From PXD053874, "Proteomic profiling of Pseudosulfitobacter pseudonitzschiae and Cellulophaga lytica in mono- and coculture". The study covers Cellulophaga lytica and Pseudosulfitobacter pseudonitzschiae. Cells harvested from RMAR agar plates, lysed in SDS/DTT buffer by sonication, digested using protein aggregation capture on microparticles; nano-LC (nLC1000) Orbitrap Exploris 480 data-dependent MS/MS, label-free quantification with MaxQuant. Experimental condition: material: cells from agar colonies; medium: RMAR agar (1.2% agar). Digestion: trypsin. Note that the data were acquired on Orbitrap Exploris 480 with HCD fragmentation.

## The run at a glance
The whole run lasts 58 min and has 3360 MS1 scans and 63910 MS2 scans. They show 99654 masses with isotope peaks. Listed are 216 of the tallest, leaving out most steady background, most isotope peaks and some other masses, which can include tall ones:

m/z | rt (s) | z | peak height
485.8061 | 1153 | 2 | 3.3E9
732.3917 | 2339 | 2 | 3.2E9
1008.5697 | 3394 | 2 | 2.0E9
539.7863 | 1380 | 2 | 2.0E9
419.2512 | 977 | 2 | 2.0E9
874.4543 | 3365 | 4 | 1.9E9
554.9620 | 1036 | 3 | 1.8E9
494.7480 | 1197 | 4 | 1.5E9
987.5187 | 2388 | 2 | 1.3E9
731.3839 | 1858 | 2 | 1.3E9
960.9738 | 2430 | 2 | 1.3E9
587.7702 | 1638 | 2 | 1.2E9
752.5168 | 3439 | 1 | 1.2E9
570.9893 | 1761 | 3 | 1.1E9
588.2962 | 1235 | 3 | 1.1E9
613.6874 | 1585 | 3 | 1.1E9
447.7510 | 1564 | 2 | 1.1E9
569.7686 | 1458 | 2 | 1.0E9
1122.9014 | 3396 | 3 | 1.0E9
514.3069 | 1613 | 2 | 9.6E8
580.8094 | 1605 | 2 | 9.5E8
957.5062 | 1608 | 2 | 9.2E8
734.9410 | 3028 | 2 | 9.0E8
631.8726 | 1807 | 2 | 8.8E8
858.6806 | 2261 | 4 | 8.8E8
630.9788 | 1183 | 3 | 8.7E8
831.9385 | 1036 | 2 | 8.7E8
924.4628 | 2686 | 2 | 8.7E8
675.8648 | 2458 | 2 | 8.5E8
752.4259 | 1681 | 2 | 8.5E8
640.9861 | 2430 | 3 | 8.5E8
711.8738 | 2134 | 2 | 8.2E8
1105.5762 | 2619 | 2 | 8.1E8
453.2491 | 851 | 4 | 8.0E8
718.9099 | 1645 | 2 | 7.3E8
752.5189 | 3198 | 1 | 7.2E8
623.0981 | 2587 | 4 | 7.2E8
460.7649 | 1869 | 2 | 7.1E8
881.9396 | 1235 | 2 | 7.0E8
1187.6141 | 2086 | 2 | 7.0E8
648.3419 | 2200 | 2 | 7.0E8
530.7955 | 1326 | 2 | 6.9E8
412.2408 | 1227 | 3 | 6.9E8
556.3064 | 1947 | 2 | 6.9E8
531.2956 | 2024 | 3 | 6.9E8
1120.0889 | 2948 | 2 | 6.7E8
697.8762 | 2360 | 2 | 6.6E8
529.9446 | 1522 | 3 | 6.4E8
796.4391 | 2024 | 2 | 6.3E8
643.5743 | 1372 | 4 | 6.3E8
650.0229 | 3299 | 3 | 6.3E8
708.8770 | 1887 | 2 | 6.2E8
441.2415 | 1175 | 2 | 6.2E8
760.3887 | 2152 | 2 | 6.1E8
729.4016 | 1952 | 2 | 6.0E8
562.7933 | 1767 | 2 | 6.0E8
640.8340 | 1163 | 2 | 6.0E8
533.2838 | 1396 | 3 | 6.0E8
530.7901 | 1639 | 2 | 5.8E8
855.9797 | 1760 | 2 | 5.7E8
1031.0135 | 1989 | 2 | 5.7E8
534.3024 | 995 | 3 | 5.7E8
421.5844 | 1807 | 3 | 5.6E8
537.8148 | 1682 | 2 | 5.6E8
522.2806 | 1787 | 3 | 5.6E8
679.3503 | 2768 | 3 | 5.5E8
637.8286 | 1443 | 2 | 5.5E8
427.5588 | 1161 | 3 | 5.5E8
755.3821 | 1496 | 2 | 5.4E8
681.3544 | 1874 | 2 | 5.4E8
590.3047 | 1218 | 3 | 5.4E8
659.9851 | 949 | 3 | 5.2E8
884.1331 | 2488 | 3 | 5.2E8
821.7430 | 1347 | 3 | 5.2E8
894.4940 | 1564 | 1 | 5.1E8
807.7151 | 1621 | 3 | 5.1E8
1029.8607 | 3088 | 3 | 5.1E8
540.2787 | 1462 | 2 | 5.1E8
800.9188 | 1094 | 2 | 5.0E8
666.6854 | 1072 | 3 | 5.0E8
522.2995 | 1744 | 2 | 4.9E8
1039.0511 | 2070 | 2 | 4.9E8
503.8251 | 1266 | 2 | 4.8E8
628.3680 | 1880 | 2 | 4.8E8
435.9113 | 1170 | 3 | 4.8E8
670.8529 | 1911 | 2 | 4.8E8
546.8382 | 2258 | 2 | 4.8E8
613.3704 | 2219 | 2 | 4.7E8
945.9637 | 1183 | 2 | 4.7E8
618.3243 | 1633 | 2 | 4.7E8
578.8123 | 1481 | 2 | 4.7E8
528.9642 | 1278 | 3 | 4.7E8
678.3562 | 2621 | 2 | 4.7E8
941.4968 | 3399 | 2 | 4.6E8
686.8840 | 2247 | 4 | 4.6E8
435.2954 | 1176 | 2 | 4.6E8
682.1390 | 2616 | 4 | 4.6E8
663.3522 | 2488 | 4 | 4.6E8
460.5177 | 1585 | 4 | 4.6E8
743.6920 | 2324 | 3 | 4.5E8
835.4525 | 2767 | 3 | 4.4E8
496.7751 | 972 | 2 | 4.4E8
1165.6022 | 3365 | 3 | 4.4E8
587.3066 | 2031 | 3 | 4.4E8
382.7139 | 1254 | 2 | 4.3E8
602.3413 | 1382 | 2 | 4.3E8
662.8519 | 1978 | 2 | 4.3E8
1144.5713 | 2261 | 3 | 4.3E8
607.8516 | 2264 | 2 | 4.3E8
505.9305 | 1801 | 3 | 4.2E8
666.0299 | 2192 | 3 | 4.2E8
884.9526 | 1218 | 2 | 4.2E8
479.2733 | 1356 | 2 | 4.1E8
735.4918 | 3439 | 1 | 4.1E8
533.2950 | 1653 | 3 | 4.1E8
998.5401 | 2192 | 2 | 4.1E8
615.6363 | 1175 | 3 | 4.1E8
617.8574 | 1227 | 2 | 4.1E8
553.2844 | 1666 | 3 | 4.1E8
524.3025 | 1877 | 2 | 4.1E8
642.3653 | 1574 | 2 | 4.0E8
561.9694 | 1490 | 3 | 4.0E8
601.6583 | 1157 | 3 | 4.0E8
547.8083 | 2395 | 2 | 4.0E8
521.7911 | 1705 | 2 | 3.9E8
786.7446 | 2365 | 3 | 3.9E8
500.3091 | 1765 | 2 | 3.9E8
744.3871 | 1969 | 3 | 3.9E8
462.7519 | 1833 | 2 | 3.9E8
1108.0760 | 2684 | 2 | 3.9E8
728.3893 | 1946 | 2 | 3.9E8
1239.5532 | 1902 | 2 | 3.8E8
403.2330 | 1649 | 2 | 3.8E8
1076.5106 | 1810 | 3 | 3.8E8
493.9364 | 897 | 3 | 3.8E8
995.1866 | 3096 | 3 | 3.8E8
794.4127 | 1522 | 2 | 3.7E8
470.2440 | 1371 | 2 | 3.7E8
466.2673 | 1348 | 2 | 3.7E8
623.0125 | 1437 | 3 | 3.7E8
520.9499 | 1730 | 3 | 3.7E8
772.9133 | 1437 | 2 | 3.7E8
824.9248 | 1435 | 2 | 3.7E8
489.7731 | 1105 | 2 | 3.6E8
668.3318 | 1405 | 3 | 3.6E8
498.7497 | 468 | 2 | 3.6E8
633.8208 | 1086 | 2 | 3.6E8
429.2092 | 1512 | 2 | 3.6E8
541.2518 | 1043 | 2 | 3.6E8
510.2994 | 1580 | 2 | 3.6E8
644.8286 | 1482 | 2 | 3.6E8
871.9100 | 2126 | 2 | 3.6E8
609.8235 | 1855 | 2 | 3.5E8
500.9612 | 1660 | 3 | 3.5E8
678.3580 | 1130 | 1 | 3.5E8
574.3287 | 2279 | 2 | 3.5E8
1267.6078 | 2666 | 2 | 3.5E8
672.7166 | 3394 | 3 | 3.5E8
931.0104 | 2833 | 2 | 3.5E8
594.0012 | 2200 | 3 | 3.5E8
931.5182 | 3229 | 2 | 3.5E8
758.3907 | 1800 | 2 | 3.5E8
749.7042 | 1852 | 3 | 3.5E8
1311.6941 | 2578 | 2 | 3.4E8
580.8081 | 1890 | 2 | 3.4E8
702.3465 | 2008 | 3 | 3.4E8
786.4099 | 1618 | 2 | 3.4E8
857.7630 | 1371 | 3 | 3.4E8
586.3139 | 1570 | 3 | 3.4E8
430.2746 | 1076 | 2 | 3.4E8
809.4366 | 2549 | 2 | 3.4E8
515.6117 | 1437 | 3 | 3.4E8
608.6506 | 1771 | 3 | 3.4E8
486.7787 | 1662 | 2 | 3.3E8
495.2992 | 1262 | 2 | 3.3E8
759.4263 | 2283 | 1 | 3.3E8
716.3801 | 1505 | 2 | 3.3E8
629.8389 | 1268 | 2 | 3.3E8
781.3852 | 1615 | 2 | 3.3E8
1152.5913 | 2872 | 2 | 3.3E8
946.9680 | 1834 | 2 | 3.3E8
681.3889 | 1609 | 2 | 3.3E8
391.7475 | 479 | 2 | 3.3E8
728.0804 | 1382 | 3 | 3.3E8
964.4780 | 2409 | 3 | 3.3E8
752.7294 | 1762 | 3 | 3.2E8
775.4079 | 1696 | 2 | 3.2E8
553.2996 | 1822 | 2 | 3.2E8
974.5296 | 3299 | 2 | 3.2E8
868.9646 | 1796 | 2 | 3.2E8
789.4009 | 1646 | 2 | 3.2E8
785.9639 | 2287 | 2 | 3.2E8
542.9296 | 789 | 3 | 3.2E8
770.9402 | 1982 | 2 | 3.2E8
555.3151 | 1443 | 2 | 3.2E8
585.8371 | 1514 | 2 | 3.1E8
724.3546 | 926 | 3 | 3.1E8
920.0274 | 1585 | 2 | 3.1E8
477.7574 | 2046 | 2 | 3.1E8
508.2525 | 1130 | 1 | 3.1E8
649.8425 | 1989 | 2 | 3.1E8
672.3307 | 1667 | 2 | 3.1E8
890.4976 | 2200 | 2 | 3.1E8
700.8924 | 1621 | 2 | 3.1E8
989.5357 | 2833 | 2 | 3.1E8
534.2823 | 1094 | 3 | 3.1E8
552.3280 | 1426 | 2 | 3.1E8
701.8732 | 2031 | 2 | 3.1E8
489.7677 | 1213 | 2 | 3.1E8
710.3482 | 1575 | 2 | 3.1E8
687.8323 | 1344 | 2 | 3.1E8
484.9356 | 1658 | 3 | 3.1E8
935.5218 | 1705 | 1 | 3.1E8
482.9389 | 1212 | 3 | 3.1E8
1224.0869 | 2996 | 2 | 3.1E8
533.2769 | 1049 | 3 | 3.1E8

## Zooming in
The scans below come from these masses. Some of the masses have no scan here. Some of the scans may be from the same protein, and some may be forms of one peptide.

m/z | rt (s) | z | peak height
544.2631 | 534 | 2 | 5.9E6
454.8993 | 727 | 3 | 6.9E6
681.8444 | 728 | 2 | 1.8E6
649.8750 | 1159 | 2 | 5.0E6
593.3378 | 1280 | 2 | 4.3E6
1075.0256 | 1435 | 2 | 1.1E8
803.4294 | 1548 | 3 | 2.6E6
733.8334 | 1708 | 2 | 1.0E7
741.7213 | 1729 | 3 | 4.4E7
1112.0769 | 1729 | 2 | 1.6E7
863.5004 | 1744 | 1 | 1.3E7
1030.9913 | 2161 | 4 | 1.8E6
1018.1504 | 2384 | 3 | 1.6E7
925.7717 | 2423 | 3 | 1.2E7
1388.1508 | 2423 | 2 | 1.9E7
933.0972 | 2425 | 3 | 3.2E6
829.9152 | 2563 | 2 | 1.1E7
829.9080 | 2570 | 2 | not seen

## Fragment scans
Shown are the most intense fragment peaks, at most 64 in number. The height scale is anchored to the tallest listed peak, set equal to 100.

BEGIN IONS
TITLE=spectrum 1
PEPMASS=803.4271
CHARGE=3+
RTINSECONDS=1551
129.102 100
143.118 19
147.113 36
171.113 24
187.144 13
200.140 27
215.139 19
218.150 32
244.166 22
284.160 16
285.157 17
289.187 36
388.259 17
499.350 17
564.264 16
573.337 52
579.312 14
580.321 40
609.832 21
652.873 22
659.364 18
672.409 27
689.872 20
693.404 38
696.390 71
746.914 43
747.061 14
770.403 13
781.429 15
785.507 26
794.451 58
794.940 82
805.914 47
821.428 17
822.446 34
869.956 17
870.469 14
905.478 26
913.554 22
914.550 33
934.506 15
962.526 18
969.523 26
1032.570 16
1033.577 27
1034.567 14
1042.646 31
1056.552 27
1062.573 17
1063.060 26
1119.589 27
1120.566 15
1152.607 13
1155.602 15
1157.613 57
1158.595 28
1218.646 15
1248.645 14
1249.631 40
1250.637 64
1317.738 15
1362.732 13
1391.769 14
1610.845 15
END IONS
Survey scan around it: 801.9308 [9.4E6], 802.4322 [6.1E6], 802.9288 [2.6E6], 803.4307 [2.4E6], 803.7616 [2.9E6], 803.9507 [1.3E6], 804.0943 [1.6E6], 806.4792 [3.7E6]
Interpreted peaks: 129.102 y(1)-H2O, 1157.613 y(10), 805.914 y(14)++, 580.321 y(5), 693.404 y(6), 147.113 y(1), 822.446 y(7), 1119.589 y(20)++, 1056.552 y(9), 905.478 y(16)++, 969.523 y(8), 171.113 b(2), 143.118 a(2), 869.956 y(15)++, 1062.573 y(19)++, 285.157 b(3), 1610.845 y(14), 781.429 b(8)-NH3, 579.312 y(10)++, 1152.607 b(11), 770.403 y(21)+++
Leading candidate: VANSNLAKPEQVTSFELGYRGK (confident)
From: TonB-dependent receptor (Celly_1047, F0RES1)
Probable second peptide in the scan: LTSFDKQLVGQVAAK, 2+, precursor 802.96. Ions: 215.139 b(2), 218.150 y(2), 289.187 y(3), 388.259 y(4), 573.337 y(6), 672.409 y(7), 913.554 y(9), 1032.570 b(9)

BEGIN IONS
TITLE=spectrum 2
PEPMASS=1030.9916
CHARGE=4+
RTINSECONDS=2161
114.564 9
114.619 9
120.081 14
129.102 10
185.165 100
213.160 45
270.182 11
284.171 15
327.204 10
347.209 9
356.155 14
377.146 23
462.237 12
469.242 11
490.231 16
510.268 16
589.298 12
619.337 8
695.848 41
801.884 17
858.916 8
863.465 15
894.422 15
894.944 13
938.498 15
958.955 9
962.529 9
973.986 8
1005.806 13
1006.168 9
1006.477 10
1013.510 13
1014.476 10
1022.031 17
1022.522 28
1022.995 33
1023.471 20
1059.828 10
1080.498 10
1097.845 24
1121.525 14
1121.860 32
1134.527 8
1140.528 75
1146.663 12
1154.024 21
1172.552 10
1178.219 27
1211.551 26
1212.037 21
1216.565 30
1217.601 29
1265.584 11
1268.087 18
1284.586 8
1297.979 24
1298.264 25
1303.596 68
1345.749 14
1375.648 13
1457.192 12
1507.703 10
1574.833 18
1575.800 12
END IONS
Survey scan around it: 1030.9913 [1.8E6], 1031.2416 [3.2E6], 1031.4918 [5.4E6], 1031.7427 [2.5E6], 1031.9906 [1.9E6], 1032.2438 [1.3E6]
Interpreted peaks: 185.165 a(2), 1140.528 y(29)+++, 1303.596 y(34)+++, 213.160 b(2), 695.848 y(11)++, 1022.995 y(17)++, 1121.860 y(28)+++ isotope, 1216.565 y(31)+++, 1178.219 y(30)+++, 1211.551 y(20)++, 1097.845 y(27)+++, 377.146 int. GGFD, 1154.024 y(19)++, 1268.087 y(21)++, 801.884 y(13)++, 510.268 y(4), 284.171 y(2), 894.422 y(15)++, 120.081 immonium F, 1121.525 y(28)+++, 1375.648 y(23)++, 589.298 b(6), 1457.192 y(24)++, 1265.584 y(32)+++, 270.182 b(3), 1014.476 y(17)-NH3++, 1059.828 y(26)+++, 1507.703 y(25)++, 327.204 b(4), 129.102 y(1)-H2O, 1080.498 y(18)++, 958.955 y(16)++, 1284.586 y(33)+++, 858.916 y(14)++
Leading candidate: VLGGFDLGANYTYSKLDFDQEANPDFRTNFNTPEHK (confident)
From: TonB-dependent receptor (Celly_1047, F0RES1)

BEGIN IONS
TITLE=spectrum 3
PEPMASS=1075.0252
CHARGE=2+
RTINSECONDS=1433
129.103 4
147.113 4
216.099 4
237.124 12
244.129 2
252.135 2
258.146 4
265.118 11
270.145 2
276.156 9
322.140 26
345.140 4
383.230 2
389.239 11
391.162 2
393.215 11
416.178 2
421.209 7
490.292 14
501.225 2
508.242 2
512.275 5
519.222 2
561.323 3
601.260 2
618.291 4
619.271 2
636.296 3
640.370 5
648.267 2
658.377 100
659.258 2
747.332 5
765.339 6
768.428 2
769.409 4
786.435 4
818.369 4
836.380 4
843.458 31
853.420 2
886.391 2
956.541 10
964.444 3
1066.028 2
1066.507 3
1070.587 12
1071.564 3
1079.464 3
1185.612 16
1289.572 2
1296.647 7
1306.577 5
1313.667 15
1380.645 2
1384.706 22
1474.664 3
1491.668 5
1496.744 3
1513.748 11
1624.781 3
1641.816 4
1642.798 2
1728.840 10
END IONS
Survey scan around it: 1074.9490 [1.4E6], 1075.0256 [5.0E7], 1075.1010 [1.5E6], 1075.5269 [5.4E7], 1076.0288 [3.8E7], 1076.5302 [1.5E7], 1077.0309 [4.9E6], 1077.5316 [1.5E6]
Interpreted peaks: 658.377 y(6), 843.458 y(8), 322.140 b(3), 1384.706 y(13), 1185.612 y(11), 1313.667 y(12), 490.292 y(4), 237.124 a(2), 1070.587 y(10), 393.215 a(4), 265.118 b(2), 1513.748 y(14), 389.239 y(3), 1728.840 y(16), 956.541 y(9), 276.156 y(2), 421.209 b(4), 1296.647 y(12)-NH3, 765.339 b(7), 1491.668 b(14), 747.332 b(7)-H2O, 640.370 y(6)-H2O, 512.275 int. PATIE, 769.409 y(7)-NH3, 1641.816 y(15), 818.369 b(8)-H2O, 345.140 int. SQE, 258.146 y(2)-H2O, 786.435 y(7), 129.103 y(1)-H2O, 618.291 b(6)-H2O, 147.113 y(1), 216.099 int. SQ, 836.380 b(8), 636.296 b(6), 561.323 y(5), 1079.464 b(10), 964.444 b(9), 1624.781 y(15)-NH3, 1066.507 precursor-NH3++, 270.145 int. PAT, 508.242 b(5), 1289.572 b(12)-NH3, 768.428 y(7)-H2O, 416.178 int. SQEA, 244.129 int. GVS, 1066.028 precursor-H2O++, 252.135 int. PAT-H2O, 383.230 int. PATI, 619.271 b(6)-NH3
Leading candidate: TYGVSQEAQDNLGQPATIEK (confident)
From: TonB-dependent receptor (Celly_1047, F0RES1)

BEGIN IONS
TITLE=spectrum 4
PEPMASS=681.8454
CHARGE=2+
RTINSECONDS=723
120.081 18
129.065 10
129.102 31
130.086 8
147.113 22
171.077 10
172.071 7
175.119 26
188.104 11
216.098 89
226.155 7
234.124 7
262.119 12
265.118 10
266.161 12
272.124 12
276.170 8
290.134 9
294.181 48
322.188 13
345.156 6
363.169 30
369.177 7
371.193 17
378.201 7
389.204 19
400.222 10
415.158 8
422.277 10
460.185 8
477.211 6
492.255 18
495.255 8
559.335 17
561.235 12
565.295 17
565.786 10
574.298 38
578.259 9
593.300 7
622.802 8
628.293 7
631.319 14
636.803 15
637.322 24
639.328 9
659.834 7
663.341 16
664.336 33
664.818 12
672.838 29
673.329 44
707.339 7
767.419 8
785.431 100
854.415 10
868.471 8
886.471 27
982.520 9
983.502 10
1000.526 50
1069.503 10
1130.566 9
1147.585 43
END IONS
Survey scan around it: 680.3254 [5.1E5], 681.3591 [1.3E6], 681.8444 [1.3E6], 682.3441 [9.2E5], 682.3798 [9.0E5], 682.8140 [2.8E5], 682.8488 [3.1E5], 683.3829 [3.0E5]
Interpreted peaks: 785.431 y(6), 216.098 b(2), 1000.526 y(8), 294.181 y(2), 673.329 precursor-NH3++, 1147.585 y(9), 574.298 y(9)++, 129.102 y(1)-H2O, 363.169 b(3), 672.838 precursor-H2O++, 886.471 y(7), 147.113 y(1), 120.081 immonium F, 492.255 y(8)-NH3++, 559.335 y(4), 565.295 y(9)-H2O++, 631.319 y(10)++, 561.235 b(5)-NH3, 262.119 int. NF, 266.161 int. HK, 188.104 a(2), 1069.503 b(9), 422.277 y(3), 983.502 y(8)-NH3, 565.786 y(9)-NH3++, 982.520 y(8)-H2O, 578.259 b(5), 1130.566 y(9)-NH3, 639.328 int. PEHKF, 622.802 y(10)-NH3++, 276.170 y(2)-H2O, 767.419 y(6)-H2O, 460.185 b(4)-NH3, 130.086 y(1)-NH3, 868.471 y(7)-H2O, 234.124 int. NF-CO, 345.156 b(3)-H2O, 477.211 b(4)
Leading candidate: TNFNTPEHKFK (confident)
From: TonB-dependent receptor (Celly_1047, F0RES1)

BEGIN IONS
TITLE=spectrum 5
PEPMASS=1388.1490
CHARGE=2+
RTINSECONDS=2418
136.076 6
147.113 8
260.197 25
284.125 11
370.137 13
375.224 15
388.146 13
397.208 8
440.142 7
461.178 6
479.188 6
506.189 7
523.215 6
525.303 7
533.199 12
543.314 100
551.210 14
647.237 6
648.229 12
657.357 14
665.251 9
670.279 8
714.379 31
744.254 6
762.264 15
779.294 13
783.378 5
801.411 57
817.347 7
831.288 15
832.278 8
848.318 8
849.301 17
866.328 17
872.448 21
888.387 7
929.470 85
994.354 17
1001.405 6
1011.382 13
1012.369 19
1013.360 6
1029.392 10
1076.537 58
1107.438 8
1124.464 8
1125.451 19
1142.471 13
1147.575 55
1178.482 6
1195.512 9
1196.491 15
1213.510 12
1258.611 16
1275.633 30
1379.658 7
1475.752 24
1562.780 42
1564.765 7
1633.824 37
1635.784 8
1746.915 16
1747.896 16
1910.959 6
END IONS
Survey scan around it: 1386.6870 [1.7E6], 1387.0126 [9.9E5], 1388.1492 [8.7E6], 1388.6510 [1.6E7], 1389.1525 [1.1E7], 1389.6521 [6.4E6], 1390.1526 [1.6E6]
Interpreted peaks: 543.314 y(5), 929.470 y(10), 1076.537 y(11), 801.411 y(8), 1147.575 y(12), 1562.780 y(16), 1633.824 y(17), 714.379 y(7), 1275.633 y(13), 260.197 y(2), 1475.752 y(15), 872.448 y(9), 1012.369 b(10)-NH3, 1125.451 b(11)-NH3, 866.328 b(9), 849.301 b(9)-NH3, 1258.611 y(25)++, 1746.915 y(18), 1196.491 b(12)-NH3, 762.264 b(8)-NH3, 375.224 y(3), 657.357 y(6), 551.210 b(6), 1142.471 b(11), 1011.382 b(10)-H2O, 370.137 b(5)-H2O, 388.146 b(5), 779.294 b(8), 1213.510 b(12), 533.199 b(6)-H2O, 648.229 b(7)-NH3, 284.125 int. PAD, 1029.392 b(10), 665.251 b(7), 1195.512 b(12)-H2O, 1124.464 b(11)-H2O, 147.113 y(1), 848.318 b(9)-H2O, 397.208 int. PADL, 525.303 y(5)-H2O, 523.215 a(6), 647.237 b(7)-H2O, 479.188 int. YNNS, 136.076 immonium Y
Leading candidate: SGDGAYNNSYLASSLQAFGASGNPADLK (confident)
From: TonB-dependent receptor (Celly_1047, F0RES1)

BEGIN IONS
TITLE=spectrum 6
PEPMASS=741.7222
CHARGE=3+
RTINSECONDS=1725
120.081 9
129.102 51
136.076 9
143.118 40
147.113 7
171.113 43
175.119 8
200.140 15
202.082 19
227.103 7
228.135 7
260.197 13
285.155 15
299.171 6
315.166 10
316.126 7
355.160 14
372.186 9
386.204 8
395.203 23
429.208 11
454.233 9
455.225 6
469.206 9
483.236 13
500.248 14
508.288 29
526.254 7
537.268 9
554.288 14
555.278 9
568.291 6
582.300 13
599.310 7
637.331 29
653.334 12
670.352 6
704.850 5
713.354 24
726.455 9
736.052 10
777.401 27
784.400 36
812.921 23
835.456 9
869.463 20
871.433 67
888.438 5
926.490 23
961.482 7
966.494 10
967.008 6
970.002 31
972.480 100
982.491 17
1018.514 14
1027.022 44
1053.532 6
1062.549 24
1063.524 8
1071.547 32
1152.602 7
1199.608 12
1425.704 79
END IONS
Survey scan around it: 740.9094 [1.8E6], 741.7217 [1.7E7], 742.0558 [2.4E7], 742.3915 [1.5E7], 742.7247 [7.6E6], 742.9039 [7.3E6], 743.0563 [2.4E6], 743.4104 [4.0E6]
Relative to scan 1, this peptide measures about 185.11 Da lighter. Shared peaks include that scan's b(2), b(3) and b(11). Moved by the same mass: that scan's y(5) to 395.203 (y(3) here), y(6) to 508.288 (y(4) here), y(7) to 637.331 (y(5) here), y(8) to 784.400 (y(6) here), y(9) to 871.433 (y(7) here).
Interpreted peaks: 972.480 y(8), 1425.704 y(12), 871.433 y(7), 1027.022 y(18)++, 171.113 b(2), 143.118 a(2), 784.400 y(6), 1071.547 y(9), 970.002 y(17)++, 637.331 y(5), 508.288 y(4), 777.401 y(13)++, 1062.549 y(19)++, 713.354 y(12)++, 812.921 y(14)++, 926.490 y(16)++, 395.203 y(3), 869.463 y(15)++, 202.082 int. NS, 200.140 int. AK, 285.155 b(3), 1018.514 y(18)-NH3++, 355.160 b(4)-NH3, 1199.608 y(10), 429.208 int. NSNL, 315.166 int. SNL, 120.081 immonium F, 136.076 immonium Y, 555.278 int. PEQVT, 372.186 b(4), 469.206 b(5)-NH3, 454.233 int. PEQV, 386.204 int. SNLA, 175.119 y(1), 599.310 b(6), 227.103 int. PE, 316.126 int. NSN, 1152.602 b(11), 228.135 int. NL, 961.482 y(17)-NH3++, 670.352 b(7), 299.171 int. NLA, 1053.532 y(9)-H2O, 568.291 b(11)-NH3++
Leading candidate: VANSNLAKPEQVTSFELGYR (confident)
From: TonB-dependent receptor (Celly_1047, F0RES1)

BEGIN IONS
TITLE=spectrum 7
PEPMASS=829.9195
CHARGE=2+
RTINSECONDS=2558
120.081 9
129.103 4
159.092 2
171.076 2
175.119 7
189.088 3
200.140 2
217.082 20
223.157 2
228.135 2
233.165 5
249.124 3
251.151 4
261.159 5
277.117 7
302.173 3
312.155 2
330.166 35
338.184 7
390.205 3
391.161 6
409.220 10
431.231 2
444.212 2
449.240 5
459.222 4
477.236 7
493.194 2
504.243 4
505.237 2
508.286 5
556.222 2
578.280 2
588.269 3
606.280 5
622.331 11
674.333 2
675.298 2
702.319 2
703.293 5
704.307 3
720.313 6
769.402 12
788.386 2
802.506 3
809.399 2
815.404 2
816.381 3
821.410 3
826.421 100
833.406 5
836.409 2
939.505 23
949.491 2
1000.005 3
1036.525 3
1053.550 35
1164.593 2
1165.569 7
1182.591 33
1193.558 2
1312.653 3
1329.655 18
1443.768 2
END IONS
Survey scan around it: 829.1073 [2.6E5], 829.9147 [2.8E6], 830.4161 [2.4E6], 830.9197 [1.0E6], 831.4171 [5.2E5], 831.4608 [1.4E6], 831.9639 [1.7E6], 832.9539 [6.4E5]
Interpreted peaks: 826.421 y(7), 1053.550 y(9), 330.166 b(3), 1182.591 y(10), 939.505 y(8), 217.082 b(2), 1329.655 y(11), 769.402 y(6), 622.331 y(5), 409.220 y(3), 120.081 immonium F, 277.117 int. FE, 175.119 y(1), 338.184 y(2), 477.236 b(4), 1165.569 y(10)-NH3, 720.313 b(6), 391.161 int. FEN, 449.240 a(4), 233.165 int. LF-CO, 703.293 b(6)-NH3, 261.159 int. LF, 508.286 y(4), 833.406 b(7), 606.280 b(5), 459.222 b(4)-H2O, 504.243 int. LFEN, 390.205 int. LFE, 189.088 a(2), 302.173 a(3), 816.381 b(7)-NH3, 588.269 b(5)-H2O, 249.124 int. FE-CO, 1036.525 y(9)-NH3, 200.140 int. NI-CO, 312.155 b(3)-H2O, 809.399 y(7)-NH3, 578.280 a(5), 228.135 int. NI
Leading candidate: TDLFENIGFNVAYR (probable)
From: TonB-dependent receptor (Celly_1047, F0RES1)

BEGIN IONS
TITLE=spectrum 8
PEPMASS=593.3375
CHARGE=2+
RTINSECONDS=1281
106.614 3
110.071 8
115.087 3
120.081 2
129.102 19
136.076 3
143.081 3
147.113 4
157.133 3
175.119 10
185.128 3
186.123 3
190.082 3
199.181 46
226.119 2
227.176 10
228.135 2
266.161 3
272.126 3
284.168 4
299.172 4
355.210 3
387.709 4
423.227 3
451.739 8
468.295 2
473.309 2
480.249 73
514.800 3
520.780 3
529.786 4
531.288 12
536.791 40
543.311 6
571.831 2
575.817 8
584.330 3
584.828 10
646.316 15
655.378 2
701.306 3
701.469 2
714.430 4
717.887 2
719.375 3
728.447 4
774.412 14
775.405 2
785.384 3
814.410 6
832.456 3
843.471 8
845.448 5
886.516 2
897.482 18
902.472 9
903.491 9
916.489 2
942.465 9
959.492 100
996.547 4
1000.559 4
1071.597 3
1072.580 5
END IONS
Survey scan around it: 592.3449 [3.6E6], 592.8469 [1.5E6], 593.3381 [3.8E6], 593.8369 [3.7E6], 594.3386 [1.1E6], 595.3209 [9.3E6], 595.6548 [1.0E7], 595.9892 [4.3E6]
Interpreted peaks: 959.492 y(9), 480.249 y(9)++, 199.181 a(2), 536.791 y(10)++, 646.316 y(5), 774.412 y(6), 531.288 y(4), 175.119 y(1), 227.176 b(2), 942.465 y(9)-NH3, 902.472 y(8), 451.739 y(8)++, 845.448 y(7), 1072.580 y(10), 299.172 int. IGGA, 387.709 y(6)++, 423.227 y(7)++, 584.330 precursor-H2O++, 655.378 b(7), 228.135 int. NL
Leading candidate: LIGGAKDNLER (confident)
From: TonB-dependent receptor (Celly_1047, F0RES1)

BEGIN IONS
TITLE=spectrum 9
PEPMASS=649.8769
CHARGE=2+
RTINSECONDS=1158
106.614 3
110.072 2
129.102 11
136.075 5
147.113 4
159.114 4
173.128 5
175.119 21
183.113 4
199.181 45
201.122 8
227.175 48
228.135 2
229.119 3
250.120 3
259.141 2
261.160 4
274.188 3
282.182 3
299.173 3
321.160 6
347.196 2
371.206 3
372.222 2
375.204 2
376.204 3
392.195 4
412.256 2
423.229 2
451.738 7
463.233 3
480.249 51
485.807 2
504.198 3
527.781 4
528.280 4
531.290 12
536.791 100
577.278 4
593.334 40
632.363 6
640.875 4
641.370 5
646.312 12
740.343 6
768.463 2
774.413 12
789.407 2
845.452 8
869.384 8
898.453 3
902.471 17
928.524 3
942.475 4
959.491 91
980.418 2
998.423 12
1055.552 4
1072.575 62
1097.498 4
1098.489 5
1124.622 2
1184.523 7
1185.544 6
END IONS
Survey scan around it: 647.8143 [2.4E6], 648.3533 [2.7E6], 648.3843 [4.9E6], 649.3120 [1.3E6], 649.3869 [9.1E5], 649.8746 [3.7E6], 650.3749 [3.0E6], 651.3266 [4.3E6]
Against scan 8, the neutral mass is about 113.08 Da heavier. The peaks in common include that scan's y(7), y(7)++, y(8), y(8)++, y(9), y(9)++, y(10) and y(10)++. Moved by the same mass: that scan's b(7) to 768.463 (b(8) here).
Interpreted peaks: 536.791 y(10)++, 959.491 y(9), 1072.575 y(10), 480.249 y(9)++, 227.175 b(2), 199.181 a(2), 593.334 y(11)++, 175.119 y(1), 902.471 y(8), 646.312 y(5), 774.413 y(6), 531.290 y(4), 845.452 y(7), 451.738 y(8)++, 640.875 precursor-H2O++, 528.280 y(10)-NH3++, 1055.552 y(10)-NH3, 527.781 y(10)-H2O++, 299.173 int. IGGA, 1124.622 b(11), 423.229 y(7)++, 228.135 int. NL, 768.463 b(8)
Leading candidate: ILIGGAKDNLER (confident)
From: TonB-dependent receptor (Celly_1047, F0RES1)

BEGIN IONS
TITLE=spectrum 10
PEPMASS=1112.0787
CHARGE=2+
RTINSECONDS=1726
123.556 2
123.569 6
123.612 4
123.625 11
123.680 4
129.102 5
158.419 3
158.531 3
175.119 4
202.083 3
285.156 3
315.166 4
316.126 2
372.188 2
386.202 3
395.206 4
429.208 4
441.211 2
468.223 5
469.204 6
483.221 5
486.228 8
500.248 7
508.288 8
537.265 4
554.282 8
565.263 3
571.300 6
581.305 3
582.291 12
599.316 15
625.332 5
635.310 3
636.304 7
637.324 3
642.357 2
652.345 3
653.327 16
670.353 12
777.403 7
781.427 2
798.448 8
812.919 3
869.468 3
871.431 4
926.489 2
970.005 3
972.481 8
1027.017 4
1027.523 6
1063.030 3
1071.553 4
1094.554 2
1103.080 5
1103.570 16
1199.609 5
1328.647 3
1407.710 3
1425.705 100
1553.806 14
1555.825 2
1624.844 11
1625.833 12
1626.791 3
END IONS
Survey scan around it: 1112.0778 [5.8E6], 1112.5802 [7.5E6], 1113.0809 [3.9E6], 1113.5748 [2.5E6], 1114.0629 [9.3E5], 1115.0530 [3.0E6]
Same neutral mass as scan 6, at another charge and at about the same time. Shared peaks include scan 6's y(10), y(12), y(13)++, y(14)++, y(15)++, y(16)++, y(17)++ and y(18)++.
Interpreted peaks: 1425.705 y(12), 653.327 b(7)-NH3, 1103.570 precursor-NH3++, 599.316 b(6), 1553.806 y(13), 582.291 b(6)-NH3, 670.353 b(7), 1624.844 y(14), 798.448 b(8), 508.288 y(4), 486.228 b(5), 972.481 y(8), 777.403 y(13)++, 1027.523 y(18)++ isotope, 469.204 b(5)-NH3, 1103.080 precursor-H2O++, 1199.609 y(10), 468.223 b(5)-H2O, 1027.017 y(18)++, 175.119 y(1), 1071.553 y(9), 315.166 int. SNL, 395.206 y(3), 429.208 int. NSNL, 871.431 y(7), 637.324 y(5), 1328.647 y(11), 970.005 y(17)++, 652.345 b(7)-H2O, 812.919 y(14)++, 869.468 y(15)++, 202.083 int. NS, 386.202 int. SNLA, 581.305 b(6)-H2O, 1407.710 y(12)-H2O, 285.156 b(3), 316.126 int. NSN, 926.489 y(16)++, 781.427 b(8)-NH3, 372.188 b(4), 642.357 a(7)
Leading candidate: VANSNLAKPEQVTSFELGYR (confident)
From: TonB-dependent receptor (Celly_1047, F0RES1)

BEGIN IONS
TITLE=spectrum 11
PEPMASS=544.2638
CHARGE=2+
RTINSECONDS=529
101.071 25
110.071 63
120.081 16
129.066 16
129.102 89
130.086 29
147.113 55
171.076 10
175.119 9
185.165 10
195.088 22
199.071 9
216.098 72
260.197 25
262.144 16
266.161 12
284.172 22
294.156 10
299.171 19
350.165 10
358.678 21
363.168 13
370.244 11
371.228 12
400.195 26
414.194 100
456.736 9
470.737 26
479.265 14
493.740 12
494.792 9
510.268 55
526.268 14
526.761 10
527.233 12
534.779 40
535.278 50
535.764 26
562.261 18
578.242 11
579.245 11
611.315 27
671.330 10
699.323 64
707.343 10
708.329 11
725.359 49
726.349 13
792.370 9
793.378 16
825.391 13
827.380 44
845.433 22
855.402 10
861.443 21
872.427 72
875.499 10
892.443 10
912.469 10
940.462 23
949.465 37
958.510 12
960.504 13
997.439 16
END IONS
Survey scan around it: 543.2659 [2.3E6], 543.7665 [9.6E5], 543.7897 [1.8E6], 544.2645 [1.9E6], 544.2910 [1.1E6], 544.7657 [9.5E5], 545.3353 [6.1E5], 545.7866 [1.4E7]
Relative to scan 4, this peptide measures about 275.16 Da lighter. Recurring here: scan 4's b(2), b(3) and y(1). Shifted by that mass: scan 4's y(4) to 284.172 (y(2) here), y(6) to 510.268 (y(4) here), y(7) to 611.315 (y(5) here), y(8) to 725.359 (y(6) here), y(9) to 872.427 (y(7) here).
Interpreted peaks: 129.102 y(1)-H2O, 872.427 y(7), 216.098 b(2), 110.071 immonium H, 147.113 y(1), 510.268 y(4), 725.359 y(6), 130.086 y(1)-NH3, 611.315 y(5), 284.172 y(2), 120.081 immonium F, 363.168 b(3), 493.740 y(8)++, 266.161 y(2)-H2O, 708.329 y(6)-NH3, 707.343 y(6)-H2O, 855.402 y(7)-NH3, 199.071 b(2)-NH3
Leading candidate: TNFNTPEHK (confident)
From: TonB-dependent receptor (Celly_1047, F0RES1)

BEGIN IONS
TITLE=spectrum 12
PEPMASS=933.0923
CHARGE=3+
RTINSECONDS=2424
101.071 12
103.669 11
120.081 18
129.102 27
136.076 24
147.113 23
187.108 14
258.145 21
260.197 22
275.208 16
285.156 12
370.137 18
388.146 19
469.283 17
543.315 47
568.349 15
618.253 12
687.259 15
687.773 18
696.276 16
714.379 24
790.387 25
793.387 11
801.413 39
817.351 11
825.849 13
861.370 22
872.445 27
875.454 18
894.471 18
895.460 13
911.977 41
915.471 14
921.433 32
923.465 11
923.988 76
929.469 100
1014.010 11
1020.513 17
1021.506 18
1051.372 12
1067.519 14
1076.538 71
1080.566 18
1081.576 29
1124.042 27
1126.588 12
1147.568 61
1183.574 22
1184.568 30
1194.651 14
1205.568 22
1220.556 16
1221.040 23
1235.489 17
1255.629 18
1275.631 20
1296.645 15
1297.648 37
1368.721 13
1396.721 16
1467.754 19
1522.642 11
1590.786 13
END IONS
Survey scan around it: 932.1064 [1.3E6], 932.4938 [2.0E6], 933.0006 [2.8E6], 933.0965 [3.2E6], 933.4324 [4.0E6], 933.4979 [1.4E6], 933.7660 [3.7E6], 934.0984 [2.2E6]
Interpreted peaks: none made
Leading candidate: no reliable match

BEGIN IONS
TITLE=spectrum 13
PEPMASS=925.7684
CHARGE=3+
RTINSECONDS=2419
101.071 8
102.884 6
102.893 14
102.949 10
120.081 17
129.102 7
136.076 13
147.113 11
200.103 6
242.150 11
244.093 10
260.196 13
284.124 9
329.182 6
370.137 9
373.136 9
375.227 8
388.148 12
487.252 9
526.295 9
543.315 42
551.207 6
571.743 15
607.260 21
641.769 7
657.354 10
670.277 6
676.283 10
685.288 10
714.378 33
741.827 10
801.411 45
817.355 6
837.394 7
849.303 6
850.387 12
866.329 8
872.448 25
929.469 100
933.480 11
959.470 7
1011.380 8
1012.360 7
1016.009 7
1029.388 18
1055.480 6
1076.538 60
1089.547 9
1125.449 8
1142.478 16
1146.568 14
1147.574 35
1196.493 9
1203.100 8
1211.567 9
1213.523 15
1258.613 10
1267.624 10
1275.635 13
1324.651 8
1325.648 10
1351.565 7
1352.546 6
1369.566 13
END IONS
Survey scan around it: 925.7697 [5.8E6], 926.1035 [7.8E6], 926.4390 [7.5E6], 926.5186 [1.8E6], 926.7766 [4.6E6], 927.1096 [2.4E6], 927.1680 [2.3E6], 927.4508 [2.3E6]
Same neutral mass as scan 5, at another charge and at about the same time. The peaks in common include scan 5's y(7), y(8), y(9), y(10), y(11), y(12), y(13) and y(25)++.
Interpreted peaks: 929.469 y(10), 1076.538 y(11), 801.411 y(8), 543.315 y(5), 1147.574 y(12), 714.378 y(7), 872.448 y(9), 1029.388 b(10), 120.081 immonium F, 1142.478 b(11), 1213.523 b(12), 1369.566 b(14)-H2O, 1275.635 y(13), 260.196 y(2), 136.076 immonium Y, 388.148 b(5), 147.113 y(1), 242.150 int. LQ, 657.354 y(6), 1258.613 y(25)++, 244.093 int. DGA, 370.137 b(5)-H2O, 284.124 int. PAD, 1196.493 b(12)-NH3, 101.071 immonium Q, 1125.449 b(11)-NH3, 375.227 y(3), 866.329 b(9), 1011.380 b(10)-H2O, 1012.360 b(10)-NH3, 129.102 y(1)-H2O, 551.207 b(6), 329.182 y(6)++, 849.303 b(9)-NH3, 200.103 int. QA
Leading candidate: SGDGAYNNSYLASSLQAFGASGNPADLK (confident)
From: TonB-dependent receptor (Celly_1047, F0RES1)

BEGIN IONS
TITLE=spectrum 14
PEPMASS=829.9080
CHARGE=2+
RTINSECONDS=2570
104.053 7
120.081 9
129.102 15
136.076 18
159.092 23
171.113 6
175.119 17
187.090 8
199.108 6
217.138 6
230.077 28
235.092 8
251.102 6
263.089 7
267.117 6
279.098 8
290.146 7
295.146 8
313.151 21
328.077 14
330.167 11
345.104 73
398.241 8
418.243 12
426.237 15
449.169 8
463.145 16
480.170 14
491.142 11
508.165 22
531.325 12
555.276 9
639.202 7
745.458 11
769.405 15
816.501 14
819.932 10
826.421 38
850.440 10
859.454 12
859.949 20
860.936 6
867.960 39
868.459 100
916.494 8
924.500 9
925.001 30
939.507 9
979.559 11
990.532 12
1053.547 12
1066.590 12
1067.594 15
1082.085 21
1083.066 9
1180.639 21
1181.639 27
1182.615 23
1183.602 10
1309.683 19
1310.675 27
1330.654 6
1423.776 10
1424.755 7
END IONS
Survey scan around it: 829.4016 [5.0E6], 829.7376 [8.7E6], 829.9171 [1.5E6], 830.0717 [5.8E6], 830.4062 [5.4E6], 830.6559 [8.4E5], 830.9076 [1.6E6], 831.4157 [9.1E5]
Same precursor as scan 7 and at about the same time. Shared peaks include scan 7's b(3), y(1), y(6), y(7), y(8) and y(9).
Interpreted peaks: 826.421 y(7), 136.076 immonium Y, 175.119 y(1), 769.405 y(6), 1053.547 y(9), 330.167 b(3), 939.507 y(8), 120.081 immonium F
Leading candidate: TDLFENIGFNVAYR (probable)
From: TonB-dependent receptor (Celly_1047, F0RES1)
Probable second peptide in the scan: DNDYMLPTNLENSYATLLKDR, 3+, precursor 829.40. Ions: 230.077 b(2), 290.146 y(2), 345.104 b(3), 418.243 y(3), 508.165 b(4), 531.325 y(4), 745.458 y(6), 979.559 y(8), 1066.590 y(9), 1180.639 y(10), 1309.683 y(11)

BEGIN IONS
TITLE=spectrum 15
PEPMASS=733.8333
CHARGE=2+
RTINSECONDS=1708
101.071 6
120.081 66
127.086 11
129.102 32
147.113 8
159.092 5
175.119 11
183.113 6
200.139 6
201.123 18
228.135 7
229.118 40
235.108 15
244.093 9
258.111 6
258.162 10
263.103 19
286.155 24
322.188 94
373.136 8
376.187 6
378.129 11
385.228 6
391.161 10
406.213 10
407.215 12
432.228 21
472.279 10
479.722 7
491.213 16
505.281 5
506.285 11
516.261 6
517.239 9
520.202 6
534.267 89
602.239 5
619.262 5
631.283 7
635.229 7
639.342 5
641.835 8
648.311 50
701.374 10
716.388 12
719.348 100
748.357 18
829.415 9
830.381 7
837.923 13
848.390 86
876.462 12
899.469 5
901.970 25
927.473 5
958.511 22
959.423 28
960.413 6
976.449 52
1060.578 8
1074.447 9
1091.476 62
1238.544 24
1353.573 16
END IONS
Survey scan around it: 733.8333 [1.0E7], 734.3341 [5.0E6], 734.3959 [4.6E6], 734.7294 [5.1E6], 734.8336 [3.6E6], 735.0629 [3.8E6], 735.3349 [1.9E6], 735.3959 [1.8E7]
Interpreted peaks: 719.348 y(6), 322.188 y(2), 534.267 y(4), 848.390 y(7), 120.081 immonium F, 1091.476 y(9), 976.449 y(8), 648.311 y(5), 229.118 b(2), 959.423 y(8)-NH3, 1238.544 y(10), 263.103 int. DF, 201.123 a(2), 1353.573 y(11), 491.213 b(4), 235.108 int. DF-CO, 378.129 int. DFD, 175.119 y(1), 391.161 int. FDQ, 517.239 y(4)-NH3, 244.093 int. DQ, 1074.447 y(9)-NH3, 373.136 int. DQE, 479.722 y(8)-H2O++, 830.381 y(7)-H2O, 631.283 y(5)-NH3, 516.261 y(4)-H2O, 101.071 immonium Q, 520.202 int. FDQE, 376.187 b(3), 258.111 int. QE
Leading candidate: LDFDQEANPDFR (confident)
From: TonB-dependent receptor (Celly_1047, F0RES1)

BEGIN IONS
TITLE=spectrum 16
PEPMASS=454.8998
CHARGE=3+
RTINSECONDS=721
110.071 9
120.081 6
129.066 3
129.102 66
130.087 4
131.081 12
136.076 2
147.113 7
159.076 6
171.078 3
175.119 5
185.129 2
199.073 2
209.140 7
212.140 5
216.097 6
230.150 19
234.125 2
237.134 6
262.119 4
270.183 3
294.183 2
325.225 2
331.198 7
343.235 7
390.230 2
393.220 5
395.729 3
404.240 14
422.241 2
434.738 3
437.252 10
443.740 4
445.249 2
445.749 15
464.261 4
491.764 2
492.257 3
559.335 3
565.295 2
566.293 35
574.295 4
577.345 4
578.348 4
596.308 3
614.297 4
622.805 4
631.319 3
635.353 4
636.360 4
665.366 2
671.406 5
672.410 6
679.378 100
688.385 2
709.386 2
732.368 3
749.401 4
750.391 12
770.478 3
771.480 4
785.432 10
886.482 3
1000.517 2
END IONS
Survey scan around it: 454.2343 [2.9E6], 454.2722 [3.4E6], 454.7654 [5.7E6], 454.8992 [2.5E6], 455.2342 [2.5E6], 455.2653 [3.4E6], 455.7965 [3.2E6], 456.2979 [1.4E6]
The same neutral mass as scan 4, at another charge and at about the same time. Recurring here: that scan's y(1), y(2), y(4), y(6), y(7), y(8), y(9)++ and y(10)++.
Interpreted peaks: 129.102 y(1)-H2O, 785.432 y(6), 110.071 immonium H, 147.113 y(1), 120.081 immonium F, 216.097 b(2), 393.220 y(6)++, 622.805 y(10)-NH3++, 443.740 y(7)++, 574.295 y(9)++, 130.087 y(1)-NH3, 492.257 y(8)-NH3++, 886.482 y(7), 631.319 y(10)++, 559.335 y(4), 434.738 y(7)-H2O++, 688.385 y(5), 565.295 y(9)-H2O++, 294.183 y(2), 491.764 y(8)-H2O++, 199.073 b(2)-NH3, 1000.517 y(8)
Leading candidate: TNFNTPEHKFK (confident)
From: TonB-dependent receptor (Celly_1047, F0RES1)
Probable second peptide in the scan: TKIEYVR, 2+, precursor 454.77. Ions: 175.119 y(1), 230.150 b(2), 343.235 b(3), 437.252 y(3), 566.293 y(4), 679.378 y(5)

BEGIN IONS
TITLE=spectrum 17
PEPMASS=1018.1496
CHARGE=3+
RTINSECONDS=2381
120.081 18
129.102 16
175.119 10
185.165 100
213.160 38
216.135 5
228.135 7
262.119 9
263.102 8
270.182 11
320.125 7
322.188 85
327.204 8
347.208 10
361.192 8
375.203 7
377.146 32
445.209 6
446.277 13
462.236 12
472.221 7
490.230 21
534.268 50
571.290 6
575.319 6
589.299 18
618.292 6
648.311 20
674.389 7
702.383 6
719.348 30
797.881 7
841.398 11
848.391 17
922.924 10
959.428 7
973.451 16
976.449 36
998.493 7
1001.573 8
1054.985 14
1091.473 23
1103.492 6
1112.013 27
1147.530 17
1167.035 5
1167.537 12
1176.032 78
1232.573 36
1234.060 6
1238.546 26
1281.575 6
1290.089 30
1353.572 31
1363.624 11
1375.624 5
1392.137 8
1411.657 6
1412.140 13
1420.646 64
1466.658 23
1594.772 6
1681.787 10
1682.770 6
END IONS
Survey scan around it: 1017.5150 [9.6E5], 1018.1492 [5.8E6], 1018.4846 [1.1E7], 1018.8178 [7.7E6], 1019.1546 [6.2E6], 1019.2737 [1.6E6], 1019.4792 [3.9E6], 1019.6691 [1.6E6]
Relative to scan 2, the neutral mass is about 1068.51 Da lighter. Shared peaks include scan 2's b(2), b(3), b(4) and b(6). Shifted by that mass, divided by the ion's charge: scan 2's y(23)++ to 841.398 (y(14)++ here), y(24)++ to 922.924 (y(15)++ here), y(25)++ to 973.451 (y(16)++ here).
Interpreted peaks: 185.165 a(2), 322.188 y(2), 1176.032 y(20)++, 1420.646 y(25)++, 534.268 y(4), 213.160 b(2), 976.449 y(8), 1232.573 y(21)++, 377.146 int. GGFD, 1353.572 y(11), 1290.089 y(22)++, 719.348 y(6), 1112.013 y(18)++, 1238.546 y(10), 1466.658 y(12), 1091.473 y(9), 648.311 y(5), 589.299 b(6), 120.081 immonium F, 848.391 y(7), 1147.530 y(19)++, 973.451 y(16)++, 1054.985 y(17)++, 1412.140 y(25)-NH3++, 1167.537 y(20)-H2O++ isotope, 1363.624 y(23)++, 270.182 b(3), 841.398 y(14)++, 922.924 y(15)++, 1681.787 y(14), 175.119 y(1), 262.119 int. GGF, 327.204 b(4), 263.102 int. FD, 1392.137 y(24)++, 797.881 y(13)++, 228.135 int. LGG, 674.389 a(7), 375.203 int. LGGF, 959.428 y(8)-NH3, 320.125 int. GFD, 1281.575 y(22)-NH3++, 1103.492 y(18)-NH3++, 702.383 b(7), 571.290 b(6)-H2O, 216.135 int. SK, 1167.035 y(20)-H2O++
Leading candidate: VLGGFDLGANYTYSKLDFDQEANPDFR (confident)
From: TonB-dependent receptor (Celly_1047, F0RES1)

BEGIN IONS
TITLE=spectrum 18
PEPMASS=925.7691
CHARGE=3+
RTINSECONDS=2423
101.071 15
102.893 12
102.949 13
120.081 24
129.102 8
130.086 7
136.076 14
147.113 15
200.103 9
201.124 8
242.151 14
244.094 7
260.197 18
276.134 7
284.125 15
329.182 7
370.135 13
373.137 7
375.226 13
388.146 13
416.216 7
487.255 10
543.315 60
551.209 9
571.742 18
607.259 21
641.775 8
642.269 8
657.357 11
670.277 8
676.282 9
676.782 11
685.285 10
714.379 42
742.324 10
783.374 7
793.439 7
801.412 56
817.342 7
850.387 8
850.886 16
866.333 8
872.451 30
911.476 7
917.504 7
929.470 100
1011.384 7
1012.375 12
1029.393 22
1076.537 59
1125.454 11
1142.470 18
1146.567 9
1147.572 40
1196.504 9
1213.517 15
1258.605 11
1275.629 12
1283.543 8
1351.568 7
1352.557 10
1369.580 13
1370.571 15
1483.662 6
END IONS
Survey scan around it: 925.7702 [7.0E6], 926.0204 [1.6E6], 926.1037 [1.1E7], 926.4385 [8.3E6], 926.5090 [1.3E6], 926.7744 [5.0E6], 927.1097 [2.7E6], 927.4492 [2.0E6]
Same neutral mass as scan 5, in a different charge state and at about the same time. Recurring here: that scan's y(7), y(8), y(9), y(10), y(11), y(12), y(13) and y(25)++.
Interpreted peaks: 929.470 y(10), 543.315 y(5), 1076.537 y(11), 801.412 y(8), 714.379 y(7), 1147.572 y(12), 872.451 y(9), 120.081 immonium F, 1029.393 b(10), 260.197 y(2), 1142.470 b(11), 1213.517 b(12), 101.071 immonium Q, 147.113 y(1), 284.125 int. PAD, 136.076 immonium Y, 242.151 int. LQ, 388.146 b(5), 375.226 y(3), 370.135 b(5)-H2O, 1275.629 y(13), 1258.605 y(25)++, 1125.454 b(11)-NH3, 657.357 y(6), 200.103 int. QA, 551.209 b(6), 201.124 int. SL, 866.333 b(9), 129.102 y(1)-H2O, 244.094 int. DGA, 1011.384 b(10)-H2O, 130.086 y(1)-NH3, 276.134 int. AFG, 329.182 y(6)++, 416.216 int. SSLQ
Leading candidate: SGDGAYNNSYLASSLQAFGASGNPADLK (confident)
From: TonB-dependent receptor (Celly_1047, F0RES1)

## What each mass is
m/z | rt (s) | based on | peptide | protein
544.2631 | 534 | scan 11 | TNFNTPEHK | TonB-dependent receptor (F0RES1)
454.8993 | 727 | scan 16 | TNFNTPEHKFK | TonB-dependent receptor (F0RES1)
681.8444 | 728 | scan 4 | TNFNTPEHKFK | TonB-dependent receptor (F0RES1)
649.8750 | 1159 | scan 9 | ILIGGAKDNLER | TonB-dependent receptor (F0RES1)
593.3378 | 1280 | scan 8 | LIGGAKDNLER | TonB-dependent receptor (F0RES1)
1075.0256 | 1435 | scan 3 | TYGVSQEAQDNLGQPATIEK | TonB-dependent receptor (F0RES1)
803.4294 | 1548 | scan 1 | VANSNLAKPEQVTSFELGYRGK | TonB-dependent receptor (F0RES1)
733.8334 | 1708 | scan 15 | LDFDQEANPDFR | TonB-dependent receptor (F0RES1)
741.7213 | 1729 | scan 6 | VANSNLAKPEQVTSFELGYR | TonB-dependent receptor (F0RES1)
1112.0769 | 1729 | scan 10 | VANSNLAKPEQVTSFELGYR | TonB-dependent receptor (F0RES1)
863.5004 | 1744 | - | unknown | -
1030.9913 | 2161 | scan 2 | VLGGFDLGANYTYSKLDFDQEANPDFRTNFNTPEHK | TonB-dependent receptor (F0RES1)
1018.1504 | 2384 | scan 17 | VLGGFDLGANYTYSKLDFDQEANPDFR | TonB-dependent receptor (F0RES1)
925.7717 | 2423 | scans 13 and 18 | SGDGAYNNSYLASSLQAFGASGNPADLK | TonB-dependent receptor (F0RES1)
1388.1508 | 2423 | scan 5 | SGDGAYNNSYLASSLQAFGASGNPADLK | TonB-dependent receptor (F0RES1)
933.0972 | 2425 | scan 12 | unknown | -
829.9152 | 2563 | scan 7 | TDLFENIGFNVAYR | TonB-dependent receptor (F0RES1)
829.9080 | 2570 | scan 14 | TDLFENIGFNVAYR | TonB-dependent receptor (F0RES1)

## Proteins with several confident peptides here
- Scans 1, 2, 3, 4, 5, 6, 7, 8, 9, 10, 11, 13, 14, 15, 16, 17 and 18: 12 peptides of TonB-dependent receptor (Celly_1047, F0RES1). These scans cover residues 650-661, 665-734, 807-844 and 850-863 of its 934 residues.